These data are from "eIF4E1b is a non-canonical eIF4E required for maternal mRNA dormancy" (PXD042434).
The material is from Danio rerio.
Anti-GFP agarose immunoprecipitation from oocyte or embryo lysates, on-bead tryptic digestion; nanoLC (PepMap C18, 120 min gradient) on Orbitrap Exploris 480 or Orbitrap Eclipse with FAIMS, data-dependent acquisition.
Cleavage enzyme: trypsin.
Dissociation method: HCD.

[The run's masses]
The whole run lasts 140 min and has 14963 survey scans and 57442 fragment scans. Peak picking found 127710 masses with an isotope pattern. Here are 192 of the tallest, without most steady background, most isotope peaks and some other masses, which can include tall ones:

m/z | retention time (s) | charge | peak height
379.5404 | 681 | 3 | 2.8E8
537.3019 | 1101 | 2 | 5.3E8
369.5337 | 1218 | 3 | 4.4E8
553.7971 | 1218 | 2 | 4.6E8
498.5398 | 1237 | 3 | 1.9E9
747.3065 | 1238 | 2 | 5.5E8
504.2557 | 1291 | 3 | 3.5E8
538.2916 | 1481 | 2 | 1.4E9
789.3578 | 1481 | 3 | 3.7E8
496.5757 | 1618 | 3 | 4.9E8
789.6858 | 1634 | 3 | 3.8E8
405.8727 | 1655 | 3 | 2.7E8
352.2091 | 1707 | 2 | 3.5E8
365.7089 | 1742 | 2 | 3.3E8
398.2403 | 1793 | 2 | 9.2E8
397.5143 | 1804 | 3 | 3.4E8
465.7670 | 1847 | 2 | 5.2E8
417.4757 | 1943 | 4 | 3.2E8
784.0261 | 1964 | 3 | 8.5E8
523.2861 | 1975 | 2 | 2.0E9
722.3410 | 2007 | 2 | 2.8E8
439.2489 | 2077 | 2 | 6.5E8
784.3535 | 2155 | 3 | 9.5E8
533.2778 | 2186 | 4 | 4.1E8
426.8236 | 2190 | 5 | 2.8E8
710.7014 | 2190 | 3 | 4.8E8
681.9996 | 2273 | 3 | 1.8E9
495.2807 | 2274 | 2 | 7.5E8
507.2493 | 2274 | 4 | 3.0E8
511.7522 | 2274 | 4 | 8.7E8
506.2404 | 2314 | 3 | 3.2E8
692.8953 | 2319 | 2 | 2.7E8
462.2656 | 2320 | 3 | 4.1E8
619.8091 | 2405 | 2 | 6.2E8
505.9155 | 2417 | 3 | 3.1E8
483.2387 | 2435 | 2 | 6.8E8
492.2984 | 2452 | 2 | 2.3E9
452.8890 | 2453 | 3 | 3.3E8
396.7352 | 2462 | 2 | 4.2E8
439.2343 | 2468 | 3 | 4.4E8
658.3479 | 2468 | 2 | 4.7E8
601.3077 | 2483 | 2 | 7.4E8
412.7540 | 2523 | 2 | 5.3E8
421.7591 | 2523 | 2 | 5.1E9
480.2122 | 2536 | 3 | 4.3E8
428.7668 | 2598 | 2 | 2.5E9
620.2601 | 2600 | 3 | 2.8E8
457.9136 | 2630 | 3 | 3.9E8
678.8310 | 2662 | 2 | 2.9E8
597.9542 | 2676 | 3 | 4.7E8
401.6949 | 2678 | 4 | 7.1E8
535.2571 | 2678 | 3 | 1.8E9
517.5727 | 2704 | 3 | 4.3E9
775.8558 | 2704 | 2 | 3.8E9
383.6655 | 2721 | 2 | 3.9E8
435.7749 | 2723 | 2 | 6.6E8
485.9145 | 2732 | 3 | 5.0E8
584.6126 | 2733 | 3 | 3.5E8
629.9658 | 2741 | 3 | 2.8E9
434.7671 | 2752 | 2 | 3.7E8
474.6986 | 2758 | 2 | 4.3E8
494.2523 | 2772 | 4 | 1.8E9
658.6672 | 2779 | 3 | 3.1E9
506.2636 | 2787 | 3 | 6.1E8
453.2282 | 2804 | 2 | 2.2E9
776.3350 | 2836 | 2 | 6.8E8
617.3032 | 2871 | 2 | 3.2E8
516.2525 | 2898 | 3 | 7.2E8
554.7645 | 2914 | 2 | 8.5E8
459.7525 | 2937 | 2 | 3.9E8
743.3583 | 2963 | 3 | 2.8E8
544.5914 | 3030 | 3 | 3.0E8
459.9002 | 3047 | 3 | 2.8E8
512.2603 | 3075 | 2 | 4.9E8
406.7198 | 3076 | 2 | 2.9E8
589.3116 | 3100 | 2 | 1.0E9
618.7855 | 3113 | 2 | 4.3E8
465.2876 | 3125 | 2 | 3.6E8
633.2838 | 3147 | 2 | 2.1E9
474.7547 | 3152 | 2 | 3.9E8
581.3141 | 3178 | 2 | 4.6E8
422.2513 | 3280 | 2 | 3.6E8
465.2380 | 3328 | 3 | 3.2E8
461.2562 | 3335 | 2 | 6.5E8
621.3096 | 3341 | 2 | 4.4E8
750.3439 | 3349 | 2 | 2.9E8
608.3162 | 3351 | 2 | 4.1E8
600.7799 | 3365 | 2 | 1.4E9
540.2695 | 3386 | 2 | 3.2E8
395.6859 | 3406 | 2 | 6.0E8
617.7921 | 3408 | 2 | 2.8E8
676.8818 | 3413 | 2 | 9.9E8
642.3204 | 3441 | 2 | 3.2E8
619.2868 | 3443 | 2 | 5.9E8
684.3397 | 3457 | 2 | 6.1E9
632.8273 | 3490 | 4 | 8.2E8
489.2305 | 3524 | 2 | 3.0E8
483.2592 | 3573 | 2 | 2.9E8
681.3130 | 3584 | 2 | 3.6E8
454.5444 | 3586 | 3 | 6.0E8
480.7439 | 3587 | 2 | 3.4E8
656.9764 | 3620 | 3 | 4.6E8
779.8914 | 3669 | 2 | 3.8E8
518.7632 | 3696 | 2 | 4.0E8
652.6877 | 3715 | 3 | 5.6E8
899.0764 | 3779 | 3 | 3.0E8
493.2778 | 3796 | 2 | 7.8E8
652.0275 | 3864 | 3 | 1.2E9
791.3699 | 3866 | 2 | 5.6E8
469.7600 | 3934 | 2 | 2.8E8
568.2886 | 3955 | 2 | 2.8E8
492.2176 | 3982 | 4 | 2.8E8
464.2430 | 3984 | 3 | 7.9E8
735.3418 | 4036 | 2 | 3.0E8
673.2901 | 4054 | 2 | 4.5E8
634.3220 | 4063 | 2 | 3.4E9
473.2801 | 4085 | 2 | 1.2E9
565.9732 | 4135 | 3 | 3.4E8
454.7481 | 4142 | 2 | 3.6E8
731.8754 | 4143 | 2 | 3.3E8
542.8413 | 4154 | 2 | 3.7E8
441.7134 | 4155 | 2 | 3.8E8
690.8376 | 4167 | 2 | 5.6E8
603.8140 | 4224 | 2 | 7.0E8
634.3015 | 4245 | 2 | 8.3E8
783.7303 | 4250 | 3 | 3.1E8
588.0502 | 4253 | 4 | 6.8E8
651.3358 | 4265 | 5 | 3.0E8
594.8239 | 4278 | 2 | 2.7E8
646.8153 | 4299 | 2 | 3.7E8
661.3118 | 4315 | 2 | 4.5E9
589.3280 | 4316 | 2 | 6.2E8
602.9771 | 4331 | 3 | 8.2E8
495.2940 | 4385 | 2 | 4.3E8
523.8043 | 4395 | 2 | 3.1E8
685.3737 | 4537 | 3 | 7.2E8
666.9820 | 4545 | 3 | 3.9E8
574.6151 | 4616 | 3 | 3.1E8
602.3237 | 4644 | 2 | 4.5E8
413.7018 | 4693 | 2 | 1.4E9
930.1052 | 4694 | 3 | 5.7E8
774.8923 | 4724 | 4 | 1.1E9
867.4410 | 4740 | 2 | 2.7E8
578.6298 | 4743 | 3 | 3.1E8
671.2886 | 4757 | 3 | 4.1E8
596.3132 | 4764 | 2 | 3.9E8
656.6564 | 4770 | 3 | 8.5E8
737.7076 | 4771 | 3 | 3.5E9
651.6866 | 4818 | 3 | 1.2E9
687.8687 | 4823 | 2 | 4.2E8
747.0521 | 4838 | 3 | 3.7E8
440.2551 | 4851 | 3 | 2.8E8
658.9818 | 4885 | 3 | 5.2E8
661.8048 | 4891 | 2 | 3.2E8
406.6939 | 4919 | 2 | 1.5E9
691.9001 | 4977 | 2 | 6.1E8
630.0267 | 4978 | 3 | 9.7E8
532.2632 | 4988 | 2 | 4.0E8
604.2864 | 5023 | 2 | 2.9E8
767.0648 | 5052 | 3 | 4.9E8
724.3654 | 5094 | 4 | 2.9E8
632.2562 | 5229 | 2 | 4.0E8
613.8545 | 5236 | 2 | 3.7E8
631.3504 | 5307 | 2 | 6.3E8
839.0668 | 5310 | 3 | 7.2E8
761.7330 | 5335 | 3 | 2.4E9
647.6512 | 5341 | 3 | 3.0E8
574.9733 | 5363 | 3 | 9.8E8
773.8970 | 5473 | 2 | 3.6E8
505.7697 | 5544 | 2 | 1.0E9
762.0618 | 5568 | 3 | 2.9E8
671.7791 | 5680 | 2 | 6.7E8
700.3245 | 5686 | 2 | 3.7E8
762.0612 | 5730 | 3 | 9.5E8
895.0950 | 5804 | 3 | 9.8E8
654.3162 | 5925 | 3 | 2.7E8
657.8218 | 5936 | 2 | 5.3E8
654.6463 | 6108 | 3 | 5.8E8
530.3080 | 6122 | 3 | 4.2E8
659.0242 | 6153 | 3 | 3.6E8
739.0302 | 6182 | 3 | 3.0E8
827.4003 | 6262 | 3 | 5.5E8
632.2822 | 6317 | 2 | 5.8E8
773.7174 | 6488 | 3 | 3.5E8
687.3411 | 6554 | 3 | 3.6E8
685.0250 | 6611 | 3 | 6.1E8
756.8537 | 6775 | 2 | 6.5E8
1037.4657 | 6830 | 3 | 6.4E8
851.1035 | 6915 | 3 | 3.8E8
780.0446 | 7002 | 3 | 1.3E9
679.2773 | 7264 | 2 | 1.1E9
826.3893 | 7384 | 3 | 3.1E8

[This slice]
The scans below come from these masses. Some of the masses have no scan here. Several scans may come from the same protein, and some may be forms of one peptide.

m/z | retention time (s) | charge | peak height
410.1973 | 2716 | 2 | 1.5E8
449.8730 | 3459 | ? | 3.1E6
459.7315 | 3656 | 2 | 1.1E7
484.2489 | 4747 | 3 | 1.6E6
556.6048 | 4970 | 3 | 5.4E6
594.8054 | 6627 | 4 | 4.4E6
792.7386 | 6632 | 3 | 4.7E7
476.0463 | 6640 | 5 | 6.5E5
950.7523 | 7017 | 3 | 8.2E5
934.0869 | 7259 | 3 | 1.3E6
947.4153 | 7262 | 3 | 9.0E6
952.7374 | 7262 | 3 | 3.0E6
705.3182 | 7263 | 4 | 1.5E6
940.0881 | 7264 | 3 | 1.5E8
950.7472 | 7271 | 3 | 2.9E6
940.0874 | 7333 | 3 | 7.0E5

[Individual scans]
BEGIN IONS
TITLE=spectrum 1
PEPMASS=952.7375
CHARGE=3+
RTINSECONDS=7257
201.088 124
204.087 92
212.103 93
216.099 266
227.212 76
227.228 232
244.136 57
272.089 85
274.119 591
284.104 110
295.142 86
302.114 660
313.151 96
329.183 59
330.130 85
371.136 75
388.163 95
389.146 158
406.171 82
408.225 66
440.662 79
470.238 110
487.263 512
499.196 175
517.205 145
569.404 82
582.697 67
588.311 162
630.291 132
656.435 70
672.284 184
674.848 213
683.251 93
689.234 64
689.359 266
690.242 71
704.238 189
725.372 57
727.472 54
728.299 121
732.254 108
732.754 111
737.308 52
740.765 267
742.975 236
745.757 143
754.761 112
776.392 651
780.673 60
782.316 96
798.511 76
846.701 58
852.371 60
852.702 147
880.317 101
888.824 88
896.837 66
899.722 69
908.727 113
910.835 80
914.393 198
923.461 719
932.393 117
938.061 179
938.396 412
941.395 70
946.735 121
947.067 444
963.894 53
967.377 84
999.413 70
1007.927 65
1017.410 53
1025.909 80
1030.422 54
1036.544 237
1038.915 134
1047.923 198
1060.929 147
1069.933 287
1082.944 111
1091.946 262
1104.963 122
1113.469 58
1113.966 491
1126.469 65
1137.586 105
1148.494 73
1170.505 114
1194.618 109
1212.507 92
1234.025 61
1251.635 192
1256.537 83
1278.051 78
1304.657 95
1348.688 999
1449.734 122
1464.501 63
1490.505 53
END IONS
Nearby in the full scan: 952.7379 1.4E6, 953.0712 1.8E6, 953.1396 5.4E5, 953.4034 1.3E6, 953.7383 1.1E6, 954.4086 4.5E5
Best candidate: DWSQLPDC(mmts)YSQTPGGTLFSTTPGGTR + a calcium ion in place of two protons (+37.947 Da) (site open) - 0.40
Annotated peaks: y5 at 487.263, y5++ at 244.136, y6 +T at 588.311, y7 +T at 689.359, y8 +S at 776.392, y9 +F at 923.461, y10 +L at 1036.544, y11 +T at 1137.586, y12 +G at 1194.618, y13 +G at 1251.635, y14 +P at 1348.688, y14++ at 674.848, y15 +T at 1449.734, y15++ at 725.372, y21++ at 1113.966, y22++ +L at 1170.505, y24++ +SQ at 1278.051, y24+++ at 852.371, y25+++ +W at 914.393, b2 +DW at 302.114, b3 +S at 389.146, b4 +Q at 517.205, b5 +L at 630.291, b7 +PD[+37.9469] at 880.317, y5-NH3 at 470.238, y21-H2O++ at 1104.963, b2-H2O at 284.104, b3-H2O at 371.136, b4-H2O at 499.196, b12-H2O at 1490.505, a2 at 274.119, prec-H2O+++ at 946.735, prec-NH3+++ at 947.067, int(PGG) at 212.103, int(SQ) at 216.099, int(TPGG) at 313.151, int(SQL) at 329.183, y24+++ isotope at 852.702

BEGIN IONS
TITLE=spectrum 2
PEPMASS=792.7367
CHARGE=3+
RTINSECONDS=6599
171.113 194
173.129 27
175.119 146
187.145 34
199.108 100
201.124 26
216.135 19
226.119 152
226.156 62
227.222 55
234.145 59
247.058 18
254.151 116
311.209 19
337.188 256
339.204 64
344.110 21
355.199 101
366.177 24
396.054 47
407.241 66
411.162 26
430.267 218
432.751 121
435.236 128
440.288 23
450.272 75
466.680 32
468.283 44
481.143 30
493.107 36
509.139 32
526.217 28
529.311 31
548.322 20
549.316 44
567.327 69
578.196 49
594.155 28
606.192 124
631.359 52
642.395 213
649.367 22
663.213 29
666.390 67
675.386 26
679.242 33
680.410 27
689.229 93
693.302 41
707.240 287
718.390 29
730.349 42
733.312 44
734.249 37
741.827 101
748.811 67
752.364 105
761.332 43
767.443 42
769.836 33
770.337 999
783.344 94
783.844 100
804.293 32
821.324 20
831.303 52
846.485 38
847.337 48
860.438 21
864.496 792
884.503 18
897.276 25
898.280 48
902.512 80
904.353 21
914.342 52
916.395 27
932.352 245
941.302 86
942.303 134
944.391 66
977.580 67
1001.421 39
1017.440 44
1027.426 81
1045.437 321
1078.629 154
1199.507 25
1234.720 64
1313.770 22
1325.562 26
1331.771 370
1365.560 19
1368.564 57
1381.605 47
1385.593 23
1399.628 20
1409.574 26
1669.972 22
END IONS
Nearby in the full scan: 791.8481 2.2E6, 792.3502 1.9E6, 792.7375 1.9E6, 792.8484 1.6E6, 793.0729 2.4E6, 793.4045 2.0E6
Best candidate: TPPC[+45.9877]C[+45.9877]LPQIPGVTIPSLHPVSK - 0.90
Annotated peaks: y2 +SK at 234.145, y4 +PV at 430.267, y5 +H at 567.327, y6 +L at 680.410, y7 +S at 767.443, y8 +P at 864.496, y8++ at 432.751, y9 +I at 977.580, y10 +T at 1078.629, y12 +GV at 1234.720, y13 +P at 1331.771, y13++ at 666.390, y16 +PQI at 1669.972, b2 +TP at 199.108, b5 +PC[+45.9877]C[+45.9877] at 594.155, b6 +L at 707.240, b7 +P at 804.293, b8 +Q at 932.352, b9 +I at 1045.437, b11 +PG at 1199.507, b13 +VT at 1399.628, y2-H2O at 216.135, y5-H2O at 549.316, y8-H2O at 846.485, y13-H2O at 1313.770, b6-H2O at 689.229, b8-H2O at 914.342, b9-H2O at 1027.426, b13-H2O at 1381.605, a2 at 171.113, a6 at 679.242, a8 at 904.353, a9 at 1017.440, int(VT-CO) at 173.129, int(VT) at 201.124, int(PQ) at 226.119, int(PC[+45.9877]) at 247.058, int(PGV) at 254.151, int(LPQ) at 339.204, int(PPC[+45.9877]) at 344.110, int(PGVT) at 355.199, int(PC[+45.9877]C[+45.9877]) at 396.054, int(PSLH) at 435.236, int(PGVTI) at 468.283, int(PPC[+45.9877]C[+45.9877]) at 493.107, int(PC[+45.9877]C[+45.9877]L) at 509.139, int(PPC[+45.9877]C[+45.9877]L) at 606.192, int(PSLHPV) at 631.359, int(PC[+45.9877]C[+45.9877]LPQ) at 734.249

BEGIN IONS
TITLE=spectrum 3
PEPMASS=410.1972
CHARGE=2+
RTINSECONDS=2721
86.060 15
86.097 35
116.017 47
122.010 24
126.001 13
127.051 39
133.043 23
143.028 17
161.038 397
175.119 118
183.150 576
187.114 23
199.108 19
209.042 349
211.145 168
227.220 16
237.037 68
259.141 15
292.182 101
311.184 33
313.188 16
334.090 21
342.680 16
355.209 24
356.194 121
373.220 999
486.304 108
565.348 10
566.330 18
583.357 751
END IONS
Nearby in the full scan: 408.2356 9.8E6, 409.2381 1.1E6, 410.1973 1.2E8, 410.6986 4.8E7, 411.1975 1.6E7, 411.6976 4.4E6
Best candidate: SC[+45.9877]PIPTR - 0.90
Annotated peaks: y1 +R at 175.119, y3 +PT at 373.220, y4 +I at 486.304, y5 +P at 583.357, y5++ at 292.182, b2 +SC[+45.9877] at 237.037, b3 +P at 334.090, y2-NH3 at 259.141, y3-H2O at 355.209, y3-NH3 at 356.194, y5-H2O at 565.348, y5-NH3 at 566.330, a2 at 209.042, int(PI-CO) at 183.150, int(PT) at 199.108, int(PI) at 211.145, Imm-L/I at 86.097

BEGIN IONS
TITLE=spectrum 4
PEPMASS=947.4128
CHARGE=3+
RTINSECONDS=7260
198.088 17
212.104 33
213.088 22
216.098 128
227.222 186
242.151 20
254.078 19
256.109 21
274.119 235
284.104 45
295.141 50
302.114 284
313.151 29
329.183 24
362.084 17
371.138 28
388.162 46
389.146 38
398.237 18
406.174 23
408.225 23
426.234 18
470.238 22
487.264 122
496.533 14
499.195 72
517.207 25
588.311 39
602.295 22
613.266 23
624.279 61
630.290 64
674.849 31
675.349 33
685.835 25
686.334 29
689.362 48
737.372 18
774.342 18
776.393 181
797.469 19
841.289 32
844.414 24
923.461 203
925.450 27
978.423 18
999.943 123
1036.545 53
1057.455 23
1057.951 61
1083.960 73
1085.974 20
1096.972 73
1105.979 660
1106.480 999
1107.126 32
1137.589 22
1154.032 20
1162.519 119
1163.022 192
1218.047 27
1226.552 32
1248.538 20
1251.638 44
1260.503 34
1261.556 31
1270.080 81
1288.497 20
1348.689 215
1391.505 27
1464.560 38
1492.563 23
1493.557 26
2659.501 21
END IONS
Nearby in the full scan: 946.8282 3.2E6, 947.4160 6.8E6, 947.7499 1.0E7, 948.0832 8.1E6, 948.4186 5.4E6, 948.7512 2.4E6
Best candidate: no confident match

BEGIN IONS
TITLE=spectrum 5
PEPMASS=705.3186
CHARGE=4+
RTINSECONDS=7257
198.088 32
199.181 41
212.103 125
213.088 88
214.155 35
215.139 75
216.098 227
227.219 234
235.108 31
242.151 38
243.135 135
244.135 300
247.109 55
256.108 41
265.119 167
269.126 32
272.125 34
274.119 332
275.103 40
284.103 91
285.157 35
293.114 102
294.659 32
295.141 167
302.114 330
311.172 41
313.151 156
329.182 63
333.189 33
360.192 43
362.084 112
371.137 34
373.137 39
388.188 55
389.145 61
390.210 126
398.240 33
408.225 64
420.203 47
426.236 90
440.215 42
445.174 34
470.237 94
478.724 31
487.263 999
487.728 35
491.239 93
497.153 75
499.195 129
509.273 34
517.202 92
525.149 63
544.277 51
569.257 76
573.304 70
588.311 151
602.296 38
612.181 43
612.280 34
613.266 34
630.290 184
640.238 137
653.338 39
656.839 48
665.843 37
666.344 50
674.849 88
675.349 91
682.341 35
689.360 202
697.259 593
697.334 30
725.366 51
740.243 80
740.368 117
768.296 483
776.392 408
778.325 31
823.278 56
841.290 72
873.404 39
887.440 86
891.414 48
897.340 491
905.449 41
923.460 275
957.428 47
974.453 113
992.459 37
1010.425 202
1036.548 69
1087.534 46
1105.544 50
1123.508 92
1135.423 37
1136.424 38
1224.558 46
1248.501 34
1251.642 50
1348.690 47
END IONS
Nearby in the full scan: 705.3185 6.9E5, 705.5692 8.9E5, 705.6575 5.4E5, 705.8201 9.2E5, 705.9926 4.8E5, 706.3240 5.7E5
Best candidate: DWSQLPDC[+45.9877]YSQTPGGTLFSTTPGGTR - 0.90
Annotated peaks: y3 +GTR at 333.189, y4 +G at 390.210, y5 +P at 487.263, y5++ at 244.135, y6 +T at 588.311, y6++ at 294.659, y7 +T at 689.360, y8 +S at 776.392, y9 +F at 923.460, y10 +L at 1036.548, y13 +GGT at 1251.642, y14 +P at 1348.690, y14++ at 674.849, y15++ +T at 725.366, b2 +DW at 302.114, b3 +S at 389.145, b4 +Q at 517.202, b5 +L at 630.290, y5-NH3 at 470.237, y9-H2O at 905.449, y14-H2O++ at 665.843, b2-H2O at 284.103, b3-H2O at 371.137, b4-H2O at 499.195, b5-H2O at 612.280, b5-NH3 at 613.266, b9-H2O at 1136.424, a2 at 274.119, a5 at 602.296, int(SQ-H2O) at 198.088, int(PGG) at 212.103, int(PD) at 213.088, int(QL-CO) at 214.155, int(TL) at 215.139, int(SQ) at 216.098, int(FS) at 235.108, int(QL) at 242.151, int(SQL-H2O) at 311.172, int(TPGG) at 313.151, int(SQL) at 329.182, int(PDC[+45.9877]) at 362.084, int(SQLP) at 426.236, int(PDC[+45.9877]Y) at 525.149, int(PGGTLF) at 573.304, int(PDC[+45.9877]YS) at 612.181, int(PDC[+45.9877]YSQ) at 740.243, y14-H2O++ isotope at 666.344, y14++ isotope at 675.349

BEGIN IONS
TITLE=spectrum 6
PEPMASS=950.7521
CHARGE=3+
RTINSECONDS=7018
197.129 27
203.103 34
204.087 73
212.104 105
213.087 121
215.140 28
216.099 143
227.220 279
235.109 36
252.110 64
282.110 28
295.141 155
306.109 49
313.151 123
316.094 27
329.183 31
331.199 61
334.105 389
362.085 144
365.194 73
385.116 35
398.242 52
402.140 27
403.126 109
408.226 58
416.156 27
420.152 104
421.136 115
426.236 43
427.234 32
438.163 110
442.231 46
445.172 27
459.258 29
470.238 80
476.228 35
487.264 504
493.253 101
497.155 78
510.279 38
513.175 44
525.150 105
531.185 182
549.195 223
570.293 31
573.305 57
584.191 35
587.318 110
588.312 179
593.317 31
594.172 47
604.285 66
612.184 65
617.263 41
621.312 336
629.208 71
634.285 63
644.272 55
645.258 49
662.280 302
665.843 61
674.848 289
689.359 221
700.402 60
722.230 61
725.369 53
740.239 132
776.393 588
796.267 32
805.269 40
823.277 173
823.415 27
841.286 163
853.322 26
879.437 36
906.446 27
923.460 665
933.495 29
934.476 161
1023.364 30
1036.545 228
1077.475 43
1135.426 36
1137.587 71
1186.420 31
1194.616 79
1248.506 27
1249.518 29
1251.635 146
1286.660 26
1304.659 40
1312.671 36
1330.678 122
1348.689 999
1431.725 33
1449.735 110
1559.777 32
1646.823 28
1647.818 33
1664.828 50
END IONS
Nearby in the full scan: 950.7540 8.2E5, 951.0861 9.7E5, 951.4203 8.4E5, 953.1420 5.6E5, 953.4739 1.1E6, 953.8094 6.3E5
Best candidate: DW[+31.9898]SQLPDC[+45.9877]YSQTPGGTLFSTTPGGTR - 0.40
Annotated peaks: y5 at 487.264, y6 +T at 588.312, y7 +T at 689.359, y8 +S at 776.393, y9 +F at 923.460, y10 +L at 1036.545, y11 +T at 1137.587, y12 +G at 1194.616, y13 +G at 1251.635, y14 +P at 1348.689, y14++ at 674.848, y15 +T at 1449.735, y15++ at 725.369, y17 +SQ at 1664.828, b2 +DW[+31.9898] at 334.105, b3 +S at 421.136, b4 +Q at 549.195, b5 +L at 662.280, b8 +PDC[+45.9877] at 1023.364, b9 +Y at 1186.420, y5-NH3 at 470.238, y14-H2O at 1330.678, y14-H2O++ at 665.843, y15-H2O at 1431.725, y16-H2O at 1559.777, y17-H2O at 1646.823, b2-H2O at 316.094, b3-H2O at 403.126, b4-H2O at 531.185, b5-H2O at 644.272, b5-NH3 at 645.258, a2 at 306.109, a5 at 634.285, int(TL-H2O) at 197.129, int(TT) at 203.103, int(PGG) at 212.104, int(PD) at 213.087, int(TL) at 215.140, int(SQ) at 216.099, int(FS) at 235.109, int(TPGG) at 313.151, int(SQL) at 329.183, int(PDC[+45.9877]) at 362.085, int(SQLP) at 426.236, int(PDC[+45.9877]Y) at 525.150, int(PGGTLF) at 573.305, int(PDC[+45.9877]YS) at 612.184, int(PDC[+45.9877]YSQ) at 740.239, y17-H2O isotope at 1647.818

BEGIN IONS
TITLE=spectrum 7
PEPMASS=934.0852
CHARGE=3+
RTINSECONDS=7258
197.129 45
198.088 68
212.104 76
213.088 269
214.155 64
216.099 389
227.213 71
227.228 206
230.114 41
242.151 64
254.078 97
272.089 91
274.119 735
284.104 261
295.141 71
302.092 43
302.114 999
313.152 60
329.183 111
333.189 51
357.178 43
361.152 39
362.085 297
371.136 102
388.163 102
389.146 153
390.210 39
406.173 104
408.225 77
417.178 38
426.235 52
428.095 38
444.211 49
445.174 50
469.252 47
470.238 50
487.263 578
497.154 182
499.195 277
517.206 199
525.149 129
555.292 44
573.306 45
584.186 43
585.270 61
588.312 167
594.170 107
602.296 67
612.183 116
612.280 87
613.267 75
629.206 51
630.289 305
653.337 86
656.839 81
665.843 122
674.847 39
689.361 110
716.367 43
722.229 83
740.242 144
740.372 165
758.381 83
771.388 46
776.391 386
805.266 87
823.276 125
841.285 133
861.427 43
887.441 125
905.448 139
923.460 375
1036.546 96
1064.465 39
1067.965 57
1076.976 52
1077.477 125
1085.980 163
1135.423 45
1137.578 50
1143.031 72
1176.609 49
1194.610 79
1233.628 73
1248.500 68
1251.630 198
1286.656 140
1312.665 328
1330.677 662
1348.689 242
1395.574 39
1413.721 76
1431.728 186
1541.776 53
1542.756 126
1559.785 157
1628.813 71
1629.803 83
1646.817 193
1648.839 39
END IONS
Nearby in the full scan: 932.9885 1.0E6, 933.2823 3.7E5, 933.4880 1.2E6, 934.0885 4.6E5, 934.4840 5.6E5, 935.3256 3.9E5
Best candidate: DWSQLPDC[+45.9877]YSQTPGGT[-18.0106]LFSTTPGGTR - 0.15; or DWSQLPDC[+45.9877]YSQT[-18.0106]PGGTLFSTTPGGTR - 0.10
Annotated peaks for the first candidate: y3 +GTR at 333.189, y4 +G at 390.210, y5 +P at 487.263, y6 +T at 588.312, y7 +T at 689.361, y8 +S at 776.391, y9 +F at 923.460, y10 +L at 1036.546, y12 +GT[-18.0106] at 1176.609, y13 +G at 1233.628, y14 +P at 1330.677, y14++ at 665.843, y15 +T at 1431.728, y15++ at 716.367, y16 +Q at 1559.785, y17 +S at 1646.817, y18++ +Y at 905.448, y21++ +PDC[+45.9877] at 1085.980, b2 +DW at 302.114, b3 +S at 389.146, b4 +Q at 517.206, b5 +L at 630.289, y5-H2O at 469.252, y5-NH3 at 470.238, y8-H2O at 758.381, y14-H2O at 1312.665, y14-H2O++ at 656.839, y15-H2O at 1413.721, y16-H2O at 1541.776, y16-NH3 at 1542.756, y16-H2O++ at 771.388, y17-H2O at 1628.813, y17-NH3 at 1629.803, y21-H2O++ at 1076.976, y21-NH3++ at 1077.477, b2-H2O at 284.104, b3-H2O at 371.136, b4-H2O at 499.195, b5-H2O at 612.280, b5-NH3 at 613.267, a2 at 274.119, a3 at 361.152, a5 at 602.296, int(T[-18.0106]L) at 197.129, int(GGT[-18.0106]) at 198.088, int(PGG) at 212.104, int(PD) at 213.088, int(QL-CO) at 214.155, int(SQ) at 216.099, int(QT) at 230.114, int(QL) at 242.151, int(PGGT[-18.0106]) at 295.141, int(TPGG) at 313.152, int(SQL) at 329.183, int(TTPG) at 357.178, int(PDC[+45.9877]) at 362.085, int(PGGT[-18.0106]L) at 408.225, int(SQLP) at 426.235, int(DC[+45.9877]Y) at 428.095, int(PDC[+45.9877]Y) at 525.149, int(PGGT[-18.0106]LF) at 555.292, int(PDC[+45.9877]YS) at 612.183, int(PDC[+45.9877]YSQ) at 740.242

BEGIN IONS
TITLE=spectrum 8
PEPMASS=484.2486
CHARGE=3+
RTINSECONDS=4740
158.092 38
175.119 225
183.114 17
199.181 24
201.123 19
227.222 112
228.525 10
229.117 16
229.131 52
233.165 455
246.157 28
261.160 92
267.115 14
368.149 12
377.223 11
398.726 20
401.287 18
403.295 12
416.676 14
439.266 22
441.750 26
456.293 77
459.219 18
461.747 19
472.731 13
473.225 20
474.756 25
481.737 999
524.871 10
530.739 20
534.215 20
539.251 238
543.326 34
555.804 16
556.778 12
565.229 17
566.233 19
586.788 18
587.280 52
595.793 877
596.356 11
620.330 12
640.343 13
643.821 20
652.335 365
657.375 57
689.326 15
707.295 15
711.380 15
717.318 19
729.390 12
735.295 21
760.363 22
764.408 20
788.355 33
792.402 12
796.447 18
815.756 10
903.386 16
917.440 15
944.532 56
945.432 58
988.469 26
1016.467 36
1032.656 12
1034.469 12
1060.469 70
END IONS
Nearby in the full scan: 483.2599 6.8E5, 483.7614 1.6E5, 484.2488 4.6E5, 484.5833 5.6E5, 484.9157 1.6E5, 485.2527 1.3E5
Best candidate: FLLDC[+45.9877]RNSPIAR - 0.90
Annotated peaks: y1 +R at 175.119, y2 +A at 246.157, y4 +PI at 456.293, y5 +S at 543.326, y6 +N at 657.375, y8++ +C[+45.9877]R at 481.737, y9++ +D at 539.251, y10++ +L at 595.793, y11++ +L at 652.335, b2 +FL at 261.160, y1-NH3 at 158.092, y2-NH3 at 229.131, y4-NH3 at 439.266, y6-NH3 at 640.343, y7-NH3 at 796.447, y7-NH3++ at 398.726, y8-NH3 at 945.432, y8-H2O++ at 472.731, y8-NH3++ at 473.225, y9-NH3 at 1060.469, y9-NH3++ at 530.739, y10-H2O++ at 586.788, y10-NH3++ at 587.280, y11-NH3++ at 643.821, a2 at 233.165, int(LD-CO) at 201.123, int(LD) at 229.117, int(LDC[+45.9877]R) at 534.215

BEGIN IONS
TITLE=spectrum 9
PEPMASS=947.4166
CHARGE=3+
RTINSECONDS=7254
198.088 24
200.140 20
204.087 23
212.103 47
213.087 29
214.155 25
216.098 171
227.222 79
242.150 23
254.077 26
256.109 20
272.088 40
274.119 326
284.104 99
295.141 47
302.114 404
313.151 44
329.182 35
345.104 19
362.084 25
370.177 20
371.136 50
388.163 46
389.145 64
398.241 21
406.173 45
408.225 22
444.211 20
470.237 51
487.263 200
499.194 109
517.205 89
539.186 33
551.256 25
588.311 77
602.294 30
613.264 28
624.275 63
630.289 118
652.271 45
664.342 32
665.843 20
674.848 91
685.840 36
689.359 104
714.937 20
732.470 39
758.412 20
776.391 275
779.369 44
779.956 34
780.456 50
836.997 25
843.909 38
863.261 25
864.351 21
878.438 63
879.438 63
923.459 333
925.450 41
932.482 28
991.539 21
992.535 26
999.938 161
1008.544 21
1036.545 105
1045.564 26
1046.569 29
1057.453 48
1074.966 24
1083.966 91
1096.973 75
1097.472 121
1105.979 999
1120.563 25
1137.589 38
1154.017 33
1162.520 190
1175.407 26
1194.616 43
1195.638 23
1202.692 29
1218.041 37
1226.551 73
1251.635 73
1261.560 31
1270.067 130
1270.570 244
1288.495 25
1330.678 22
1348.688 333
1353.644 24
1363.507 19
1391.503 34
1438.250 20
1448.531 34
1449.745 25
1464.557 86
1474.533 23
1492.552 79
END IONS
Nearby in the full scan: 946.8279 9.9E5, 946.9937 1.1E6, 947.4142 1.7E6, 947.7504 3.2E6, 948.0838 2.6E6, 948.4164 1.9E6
Best candidate: none found

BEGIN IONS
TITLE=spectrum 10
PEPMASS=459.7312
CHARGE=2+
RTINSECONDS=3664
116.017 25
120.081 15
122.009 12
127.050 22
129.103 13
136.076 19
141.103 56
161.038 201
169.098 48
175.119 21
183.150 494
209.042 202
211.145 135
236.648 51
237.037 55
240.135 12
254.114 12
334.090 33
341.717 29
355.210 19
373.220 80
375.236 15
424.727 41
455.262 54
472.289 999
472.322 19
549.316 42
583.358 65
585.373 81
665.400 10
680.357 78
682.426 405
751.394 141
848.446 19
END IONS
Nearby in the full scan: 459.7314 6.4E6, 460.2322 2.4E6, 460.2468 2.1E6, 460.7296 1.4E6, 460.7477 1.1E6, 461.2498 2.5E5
Against scan 3, this peptide measures about 99.07 Da heavier. The peaks in common include that scan's b2 and b3. Moved by the same mass, divided by the ion's charge: scan 3's y3 to 472.289 (y4 here), y4 to 585.373 (y5 here), y5 to 682.426 (y6 here), y5++ to 341.717 (y6++ here).
Best candidate: SC[+45.9877]PIPTRV - 0.80
Annotated peaks: y3 +TRV at 375.236, y4 +P at 472.289, y4++ at 236.648, y5 +I at 585.373, y6 +P at 682.426, y6++ at 341.717, b2 +SC[+45.9877] at 237.037, b3 +P at 334.090, y4-NH3 at 455.262, y6-NH3 at 665.400, a2 at 209.042, int(PI-CO) at 183.150, int(PI) at 211.145, int(PTR) at 355.210

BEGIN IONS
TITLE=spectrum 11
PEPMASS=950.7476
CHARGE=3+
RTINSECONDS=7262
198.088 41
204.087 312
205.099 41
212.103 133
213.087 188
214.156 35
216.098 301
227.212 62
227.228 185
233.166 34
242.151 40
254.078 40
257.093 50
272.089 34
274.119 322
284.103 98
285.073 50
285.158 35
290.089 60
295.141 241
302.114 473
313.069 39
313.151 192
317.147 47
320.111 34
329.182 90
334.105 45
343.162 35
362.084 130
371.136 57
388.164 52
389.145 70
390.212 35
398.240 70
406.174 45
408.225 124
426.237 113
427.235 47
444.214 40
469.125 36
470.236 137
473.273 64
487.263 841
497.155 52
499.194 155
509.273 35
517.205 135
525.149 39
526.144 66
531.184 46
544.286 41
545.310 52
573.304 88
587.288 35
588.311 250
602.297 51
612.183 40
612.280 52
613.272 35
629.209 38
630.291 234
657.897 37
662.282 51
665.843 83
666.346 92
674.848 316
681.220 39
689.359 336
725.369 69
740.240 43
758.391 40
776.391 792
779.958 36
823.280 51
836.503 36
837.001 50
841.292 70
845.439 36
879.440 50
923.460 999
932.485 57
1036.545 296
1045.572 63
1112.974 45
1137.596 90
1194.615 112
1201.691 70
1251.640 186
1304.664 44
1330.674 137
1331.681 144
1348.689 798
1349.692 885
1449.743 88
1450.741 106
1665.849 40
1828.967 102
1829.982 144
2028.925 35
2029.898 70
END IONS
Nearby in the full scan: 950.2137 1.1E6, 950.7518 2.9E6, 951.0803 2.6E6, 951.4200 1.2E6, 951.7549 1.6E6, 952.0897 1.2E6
Best candidate: no confident match

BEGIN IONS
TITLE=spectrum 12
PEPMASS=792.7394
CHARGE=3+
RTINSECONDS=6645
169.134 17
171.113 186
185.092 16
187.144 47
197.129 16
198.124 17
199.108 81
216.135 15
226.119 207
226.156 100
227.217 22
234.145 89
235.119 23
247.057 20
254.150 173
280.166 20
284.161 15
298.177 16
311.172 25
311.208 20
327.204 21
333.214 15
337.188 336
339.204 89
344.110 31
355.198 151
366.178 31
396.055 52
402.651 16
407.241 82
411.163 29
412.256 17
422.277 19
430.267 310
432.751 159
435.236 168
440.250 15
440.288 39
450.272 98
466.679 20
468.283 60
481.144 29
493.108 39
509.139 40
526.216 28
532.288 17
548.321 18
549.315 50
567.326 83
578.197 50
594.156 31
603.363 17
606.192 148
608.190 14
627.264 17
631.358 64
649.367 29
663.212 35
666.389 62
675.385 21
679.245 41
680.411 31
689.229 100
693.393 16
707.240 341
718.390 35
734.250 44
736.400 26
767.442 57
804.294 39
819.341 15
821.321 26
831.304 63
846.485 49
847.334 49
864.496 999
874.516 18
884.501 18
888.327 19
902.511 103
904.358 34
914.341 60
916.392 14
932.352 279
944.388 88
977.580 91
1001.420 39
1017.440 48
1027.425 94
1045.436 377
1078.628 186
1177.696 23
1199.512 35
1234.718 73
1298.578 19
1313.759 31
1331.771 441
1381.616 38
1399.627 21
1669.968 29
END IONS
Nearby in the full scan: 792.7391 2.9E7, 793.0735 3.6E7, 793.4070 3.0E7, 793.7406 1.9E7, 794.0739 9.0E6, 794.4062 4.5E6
The same precursor as scan 2. Shared peaks include that scan's y8, y8++, y9, y10, y12, y13, y13++ and y16.
Best candidate: TPPC[+45.9877]C[+45.9877]LPQIPGVTIPSLHPVSK - 0.90
Annotated peaks: y2 +SK at 234.145, y3 +V at 333.214, y4 +P at 430.267, y5 +H at 567.326, y6 +L at 680.411, y7 +S at 767.442, y8 +P at 864.496, y8++ at 432.751, y9 +I at 977.580, y10 +T at 1078.628, y11 +V at 1177.696, y12 +G at 1234.718, y13 +P at 1331.771, y13++ at 666.389, y16 +PQI at 1669.968, b2 +TP at 199.108, b5 +PC[+45.9877]C[+45.9877] at 594.156, b6 +L at 707.240, b7 +P at 804.294, b8 +Q at 932.352, b9 +I at 1045.436, b11 +PG at 1199.512, b12 +V at 1298.578, b13 +T at 1399.627, y2-H2O at 216.135, y4-H2O at 412.256, y5-H2O at 549.315, y8-H2O at 846.485, y13-H2O at 1313.759, b6-H2O at 689.229, b8-H2O at 914.341, b9-H2O at 1027.425, b13-H2O at 1381.616, a2 at 171.113, a6 at 679.245, a8 at 904.358, a9 at 1017.440, int(PV-CO) at 169.134, int(PS) at 185.092, int(PV) at 197.129, int(PQ-CO) at 198.124, int(PQ) at 226.119, int(HP) at 235.119, int(PC[+45.9877]) at 247.057, int(PGV) at 254.150, int(IPS-H2O) at 280.166, int(PVS) at 284.161, int(IPS) at 298.177, int(LPQ) at 339.204, int(PPC[+45.9877]) at 344.110, int(PGVT) at 355.198, int(PC[+45.9877]C[+45.9877]) at 396.055, int(PSLH) at 435.236, int(PGVTI) at 468.283, int(PPC[+45.9877]C[+45.9877]) at 493.108, int(PC[+45.9877]C[+45.9877]L) at 509.139, int(PSLHP) at 532.288, int(PPC[+45.9877]C[+45.9877]L) at 606.192, int(PSLHPV) at 631.358, int(PC[+45.9877]C[+45.9877]LPQ) at 734.250

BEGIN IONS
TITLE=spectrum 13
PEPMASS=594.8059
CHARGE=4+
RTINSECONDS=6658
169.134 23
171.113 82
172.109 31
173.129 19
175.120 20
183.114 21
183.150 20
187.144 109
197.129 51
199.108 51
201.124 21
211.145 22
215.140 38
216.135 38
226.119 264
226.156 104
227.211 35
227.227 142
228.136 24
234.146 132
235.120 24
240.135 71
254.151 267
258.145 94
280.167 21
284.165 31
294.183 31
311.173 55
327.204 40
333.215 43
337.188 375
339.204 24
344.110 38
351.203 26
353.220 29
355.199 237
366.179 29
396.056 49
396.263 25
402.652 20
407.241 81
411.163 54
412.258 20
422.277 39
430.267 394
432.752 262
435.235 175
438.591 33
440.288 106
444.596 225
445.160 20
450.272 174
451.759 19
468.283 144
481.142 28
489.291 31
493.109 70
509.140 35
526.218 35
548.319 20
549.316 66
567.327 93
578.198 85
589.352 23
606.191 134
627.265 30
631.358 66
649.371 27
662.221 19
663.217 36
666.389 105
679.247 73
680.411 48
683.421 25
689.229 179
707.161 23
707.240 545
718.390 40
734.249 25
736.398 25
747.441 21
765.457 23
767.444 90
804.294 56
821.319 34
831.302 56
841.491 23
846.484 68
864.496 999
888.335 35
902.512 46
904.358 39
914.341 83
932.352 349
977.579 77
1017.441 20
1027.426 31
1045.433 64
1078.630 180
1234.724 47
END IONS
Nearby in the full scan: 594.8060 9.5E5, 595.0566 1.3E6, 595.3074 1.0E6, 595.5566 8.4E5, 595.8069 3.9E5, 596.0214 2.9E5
Same neutral mass as scan 12, in a different charge state and at about the same time. Shared peaks include that scan's y6, y7, y8, y8++, y9, y10, y12 and y13++.
Best candidate: TPPC[+45.9877]C[+45.9877]LPQIPGVTIPSLHPVSK - 0.90
Annotated peaks: y2 +SK at 234.146, y3 +V at 333.215, y4 +P at 430.267, y5 +H at 567.327, y5++ at 284.165, y6 +L at 680.411, y7 +S at 767.444, y8 +P at 864.496, y8++ at 432.752, y9 +I at 977.579, y9++ at 489.291, y10 +T at 1078.630, y11++ +V at 589.352, y12 +G at 1234.724, y13++ +P at 666.389, y13+++ at 444.596, b2 +TP at 199.108, b4 +PC[+45.9877] at 445.160, b6 +C[+45.9877]L at 707.240, b7 +P at 804.294, b8 +Q at 932.352, b9 +I at 1045.433, y2-H2O at 216.135, y4-H2O at 412.258, y5-H2O at 549.316, y8-H2O at 846.484, b6-H2O at 689.229, b8-H2O at 914.341, b9-H2O at 1027.426, a2 at 171.113, a6 at 679.247, a8 at 904.358, a9 at 1017.441, int(PV-CO) at 169.134, int(VT-CO) at 173.129, int(VT-H2O) at 183.114, int(LP-CO) at 183.150, int(TI-CO) at 187.144, int(PV) at 197.129, int(VT) at 201.124, int(LP) at 211.145, int(TI) at 215.140, int(PQ) at 226.119, int(HP) at 235.120, int(GVT-H2O) at 240.135, int(PGV) at 254.151, int(GVT) at 258.145, int(LPQ) at 339.204, int(PPC[+45.9877]) at 344.110, int(PGVT) at 355.199, int(PC[+45.9877]C[+45.9877]) at 396.056, int(PSLH) at 435.235, int(PGVTI) at 468.283, int(PPC[+45.9877]C[+45.9877]) at 493.109, int(PC[+45.9877]C[+45.9877]L) at 509.140, int(PPC[+45.9877]C[+45.9877]L) at 606.191, int(PSLHPV) at 631.358, int(PC[+45.9877]C[+45.9877]LPQ) at 734.249

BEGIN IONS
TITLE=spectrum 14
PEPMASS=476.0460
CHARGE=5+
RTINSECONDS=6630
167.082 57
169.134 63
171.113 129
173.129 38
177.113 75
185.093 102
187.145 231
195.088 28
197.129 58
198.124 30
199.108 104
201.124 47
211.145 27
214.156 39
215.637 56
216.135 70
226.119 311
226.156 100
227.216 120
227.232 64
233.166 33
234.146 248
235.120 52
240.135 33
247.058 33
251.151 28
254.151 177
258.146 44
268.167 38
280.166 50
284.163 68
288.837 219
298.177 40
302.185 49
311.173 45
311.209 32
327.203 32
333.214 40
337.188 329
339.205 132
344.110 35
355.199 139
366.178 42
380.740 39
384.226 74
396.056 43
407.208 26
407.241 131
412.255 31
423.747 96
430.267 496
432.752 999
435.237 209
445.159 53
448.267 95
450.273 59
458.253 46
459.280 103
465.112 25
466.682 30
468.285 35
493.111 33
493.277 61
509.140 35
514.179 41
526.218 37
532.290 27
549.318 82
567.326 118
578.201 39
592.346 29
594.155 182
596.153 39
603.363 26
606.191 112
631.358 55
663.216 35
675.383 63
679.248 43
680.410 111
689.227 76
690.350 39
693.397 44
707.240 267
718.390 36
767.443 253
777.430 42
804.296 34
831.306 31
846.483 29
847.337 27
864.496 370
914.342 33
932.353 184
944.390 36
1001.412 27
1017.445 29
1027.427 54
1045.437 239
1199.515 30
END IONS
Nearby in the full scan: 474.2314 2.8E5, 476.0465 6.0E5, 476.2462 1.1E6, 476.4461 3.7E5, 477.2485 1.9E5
Same neutral mass as scan 13, at another charge and at about the same time. Shared peaks include scan 13's y3, y4, y5, y5++, y6, y7, y8 and y8++.
Best candidate: TPPC[+45.9877]C[+45.9877]LPQIPGVTIPSLHPVSK - 0.90
Annotated peaks: y2 +SK at 234.146, y3 +V at 333.214, y4 +P at 430.267, y4++ at 215.637, y5 +H at 567.326, y5++ at 284.163, y6 +L at 680.410, y7 +S at 767.443, y7++ at 384.226, y8 +P at 864.496, y8++ at 432.752, y8+++ at 288.837, b2 +TP at 199.108, b4 +PC[+45.9877] at 445.159, b5 +C[+45.9877] at 594.155, b6 +L at 707.240, b7 +P at 804.296, b8 +Q at 932.353, b9 +I at 1045.437, b11 +PG at 1199.515, y2-H2O at 216.135, y4-H2O at 412.255, y5-H2O at 549.318, y8-H2O at 846.483, y8-H2O++ at 423.747, b6-H2O at 689.227, b8-H2O at 914.342, b9-H2O at 1027.427, a2 at 171.113, a3 at 268.167, a6 at 679.248, a9 at 1017.445, int(PS-H2O) at 167.082, int(PV-CO) at 169.134, int(VT-CO) at 173.129, int(PS) at 185.093, int(PV) at 197.129, int(PQ-CO) at 198.124, int(VT) at 201.124, int(LP) at 211.145, int(PQ) at 226.119, int(HP) at 235.120, int(GVT-H2O) at 240.135, int(PC[+45.9877]) at 247.058, int(LH) at 251.151, int(PGV) at 254.151, int(GVT) at 258.146, int(IPS-H2O) at 280.166, int(IPS) at 298.177, int(LPQ) at 339.205, int(PPC[+45.9877]) at 344.110, int(PGVT) at 355.199, int(PC[+45.9877]C[+45.9877]) at 396.056, int(PSLH) at 435.237, int(PGVTI) at 468.285, int(PPC[+45.9877]C[+45.9877]) at 493.111, int(PQIPG) at 493.277, int(PC[+45.9877]C[+45.9877]L) at 509.140, int(PSLHP) at 532.290, int(PQIPGV) at 592.346, int(PPC[+45.9877]C[+45.9877]L) at 606.191, int(PSLHPV) at 631.358

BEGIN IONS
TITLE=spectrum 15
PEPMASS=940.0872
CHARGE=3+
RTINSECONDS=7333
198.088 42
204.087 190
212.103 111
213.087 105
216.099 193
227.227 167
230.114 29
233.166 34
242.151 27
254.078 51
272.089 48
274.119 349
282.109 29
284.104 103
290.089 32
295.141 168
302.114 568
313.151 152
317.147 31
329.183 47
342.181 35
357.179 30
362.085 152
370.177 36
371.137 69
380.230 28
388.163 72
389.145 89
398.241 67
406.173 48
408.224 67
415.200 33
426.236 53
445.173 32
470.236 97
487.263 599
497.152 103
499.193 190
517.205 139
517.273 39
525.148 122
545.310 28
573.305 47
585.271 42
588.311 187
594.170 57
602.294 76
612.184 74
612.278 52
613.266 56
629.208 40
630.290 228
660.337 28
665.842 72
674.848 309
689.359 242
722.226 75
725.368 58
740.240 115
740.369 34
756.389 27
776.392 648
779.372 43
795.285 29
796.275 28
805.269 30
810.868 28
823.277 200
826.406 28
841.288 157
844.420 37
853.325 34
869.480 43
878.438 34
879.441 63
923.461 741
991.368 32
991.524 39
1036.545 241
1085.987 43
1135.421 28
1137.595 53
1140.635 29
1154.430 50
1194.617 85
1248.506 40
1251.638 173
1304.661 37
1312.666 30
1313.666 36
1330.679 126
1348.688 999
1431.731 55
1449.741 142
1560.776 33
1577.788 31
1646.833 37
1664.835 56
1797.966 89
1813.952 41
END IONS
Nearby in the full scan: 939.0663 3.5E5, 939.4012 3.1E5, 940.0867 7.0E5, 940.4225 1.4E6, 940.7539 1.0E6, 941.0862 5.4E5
The same neutral mass as scan 5, at another charge. Shared peaks include that scan's y7, y8, y9, y10, y13, y14, y14++ and y15++.
Best candidate: DWSQLPDC[+45.9877]YSQTPGGTLFSTTPGGTR - 0.90
Annotated peaks: y5 at 487.263, y6 +T at 588.311, y7 +T at 689.359, y8 +S at 776.392, y9 +F at 923.461, y10 +L at 1036.545, y11 +T at 1137.595, y12 +G at 1194.617, y13 +G at 1251.638, y14 +P at 1348.688, y14++ at 674.848, y15 +T at 1449.741, y15++ at 725.368, y16 +Q at 1577.788, y17 +S at 1664.835, b2 +DW at 302.114, b3 +S at 389.145, b4 +Q at 517.205, b5 +L at 630.290, b8 +PDC[+45.9877] at 991.368, b9 +Y at 1154.430, y5-NH3 at 470.236, y14-H2O at 1330.679, y14-H2O++ at 665.842, y15-H2O at 1431.731, y16-NH3 at 1560.776, y21-H2O++ at 1085.987, b2-H2O at 284.104, b3-H2O at 371.137, b4-H2O at 499.193, b5-H2O at 612.278, b5-NH3 at 613.266, a2 at 274.119, a5 at 602.294, int(SQ-H2O) at 198.088, int(PGG) at 212.103, int(PD) at 213.087, int(SQ) at 216.099, int(QT) at 230.114, int(QL) at 242.151, int(TPGG) at 313.151, int(SQT) at 317.147, int(SQL) at 329.183, int(TTPG) at 357.179, int(PDC[+45.9877]) at 362.085, int(SQLP) at 426.236, int(PDC[+45.9877]Y) at 525.148, int(PGGTLF) at 573.305, int(PDC[+45.9877]YS) at 612.184, int(PDC[+45.9877]YSQ) at 740.240

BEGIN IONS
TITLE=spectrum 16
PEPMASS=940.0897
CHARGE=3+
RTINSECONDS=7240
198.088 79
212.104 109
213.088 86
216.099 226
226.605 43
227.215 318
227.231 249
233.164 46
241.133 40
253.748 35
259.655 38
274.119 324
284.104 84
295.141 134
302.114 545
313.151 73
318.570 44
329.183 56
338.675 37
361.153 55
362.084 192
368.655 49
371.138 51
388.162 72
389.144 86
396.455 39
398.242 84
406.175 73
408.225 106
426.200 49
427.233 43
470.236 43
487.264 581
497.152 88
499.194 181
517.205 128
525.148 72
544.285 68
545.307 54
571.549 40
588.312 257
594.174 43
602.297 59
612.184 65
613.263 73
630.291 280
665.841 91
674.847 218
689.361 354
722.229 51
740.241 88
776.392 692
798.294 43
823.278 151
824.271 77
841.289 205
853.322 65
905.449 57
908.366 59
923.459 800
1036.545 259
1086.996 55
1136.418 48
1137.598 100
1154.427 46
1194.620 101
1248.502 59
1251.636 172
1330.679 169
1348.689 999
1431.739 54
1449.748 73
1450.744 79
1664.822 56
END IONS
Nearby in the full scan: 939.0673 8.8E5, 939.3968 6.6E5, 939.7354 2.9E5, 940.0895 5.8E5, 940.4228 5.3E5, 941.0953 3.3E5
The same neutral mass as scan 5, in a different charge state and at about the same time. Shared peaks include that scan's y6, y7, y8, y9, y10, y13, y14 and y14++.
Best candidate: DWSQLPDC[+45.9877]YSQTPGGTLFSTTPGGTR - 0.90
Annotated peaks: y5 at 487.264, y6 +T at 588.312, y7 +T at 689.361, y8 +S at 776.392, y9 +F at 923.459, y10 +L at 1036.545, y11 +T at 1137.598, y12 +G at 1194.620, y13 +G at 1251.636, y14 +P at 1348.689, y14++ at 674.847, y15 +T at 1449.748, y17 +SQ at 1664.822, b2 +DW at 302.114, b3 +S at 389.144, b4 +Q at 517.205, b5 +L at 630.291, b9 at 1154.427, y5-NH3 at 470.236, y9-H2O at 905.449, y14-H2O at 1330.679, y14-H2O++ at 665.841, y15-H2O at 1431.739, b2-H2O at 284.104, b3-H2O at 371.138, b4-H2O at 499.194, b5-NH3 at 613.263, b9-H2O at 1136.418, a2 at 274.119, a3 at 361.153, a5 at 602.297, int(SQ-H2O) at 198.088, int(PGG) at 212.104, int(PD) at 213.088, int(SQ) at 216.099, int(TPGG) at 313.151, int(SQL) at 329.183, int(PDC[+45.9877]) at 362.084, int(PDC[+45.9877]Y) at 525.148, int(PDC[+45.9877]YS) at 612.184, int(PDC[+45.9877]YSQ) at 740.241, y15 isotope at 1450.744

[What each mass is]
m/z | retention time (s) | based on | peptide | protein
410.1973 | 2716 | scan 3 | SC[+45.9877]PIPTR | eif4ebp3l
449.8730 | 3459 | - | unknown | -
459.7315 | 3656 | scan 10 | SC[+45.9877]PIPTRV (uncertain) | eif4ebp3l, if the peptide is right
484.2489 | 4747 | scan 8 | FLLDC[+45.9877]RNSPIAR | eif4ebp3l
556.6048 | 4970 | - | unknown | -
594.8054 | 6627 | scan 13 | TPPC[+45.9877]C[+45.9877]LPQIPGVTIPSLHPVSK | eif4ebp3l
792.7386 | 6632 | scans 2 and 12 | TPPC[+45.9877]C[+45.9877]LPQIPGVTIPSLHPVSK | eif4ebp3l
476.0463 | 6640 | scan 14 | TPPC[+45.9877]C[+45.9877]LPQIPGVTIPSLHPVSK | eif4ebp3l
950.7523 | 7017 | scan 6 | DW[+31.9898]SQLPDC[+45.9877]YSQTPGGTLFSTTPGGTR (only a guess) | eif4ebp3l, if the peptide is right
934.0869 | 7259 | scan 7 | DWSQLPDC[+45.9877]YSQTPGGT[-18.0106]LFSTTPGGTR (only a guess) | eif4ebp3l, if the peptide is right
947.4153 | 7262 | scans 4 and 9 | unknown | -
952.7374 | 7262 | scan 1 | DWSQLPDC(mmts)YSQTPGGTLFSTTPGGTR with a calcium ion in place of two protons (+37.947 Da) (unlocalised) (only a guess) | eif4ebp3l, if the peptide is right
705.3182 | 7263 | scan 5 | DWSQLPDC[+45.9877]YSQTPGGTLFSTTPGGTR | eif4ebp3l
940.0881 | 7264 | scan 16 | DWSQLPDC[+45.9877]YSQTPGGTLFSTTPGGTR | eif4ebp3l
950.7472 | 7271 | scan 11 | unknown | -
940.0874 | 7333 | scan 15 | DWSQLPDC[+45.9877]YSQTPGGTLFSTTPGGTR | eif4ebp3l

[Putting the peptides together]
- Scans 2, 3, 5, 8, 12, 13, 14, 15 and 16: 4 peptides of Eukaryotic translation initiation factor 4E-binding protein 3-like (eif4ebp3l, Q98TT6). These scans cover residues 10-16, 22-47 and 54-87 of its 112 residues. Scans 1, 6, 7 and 10 may belong here too.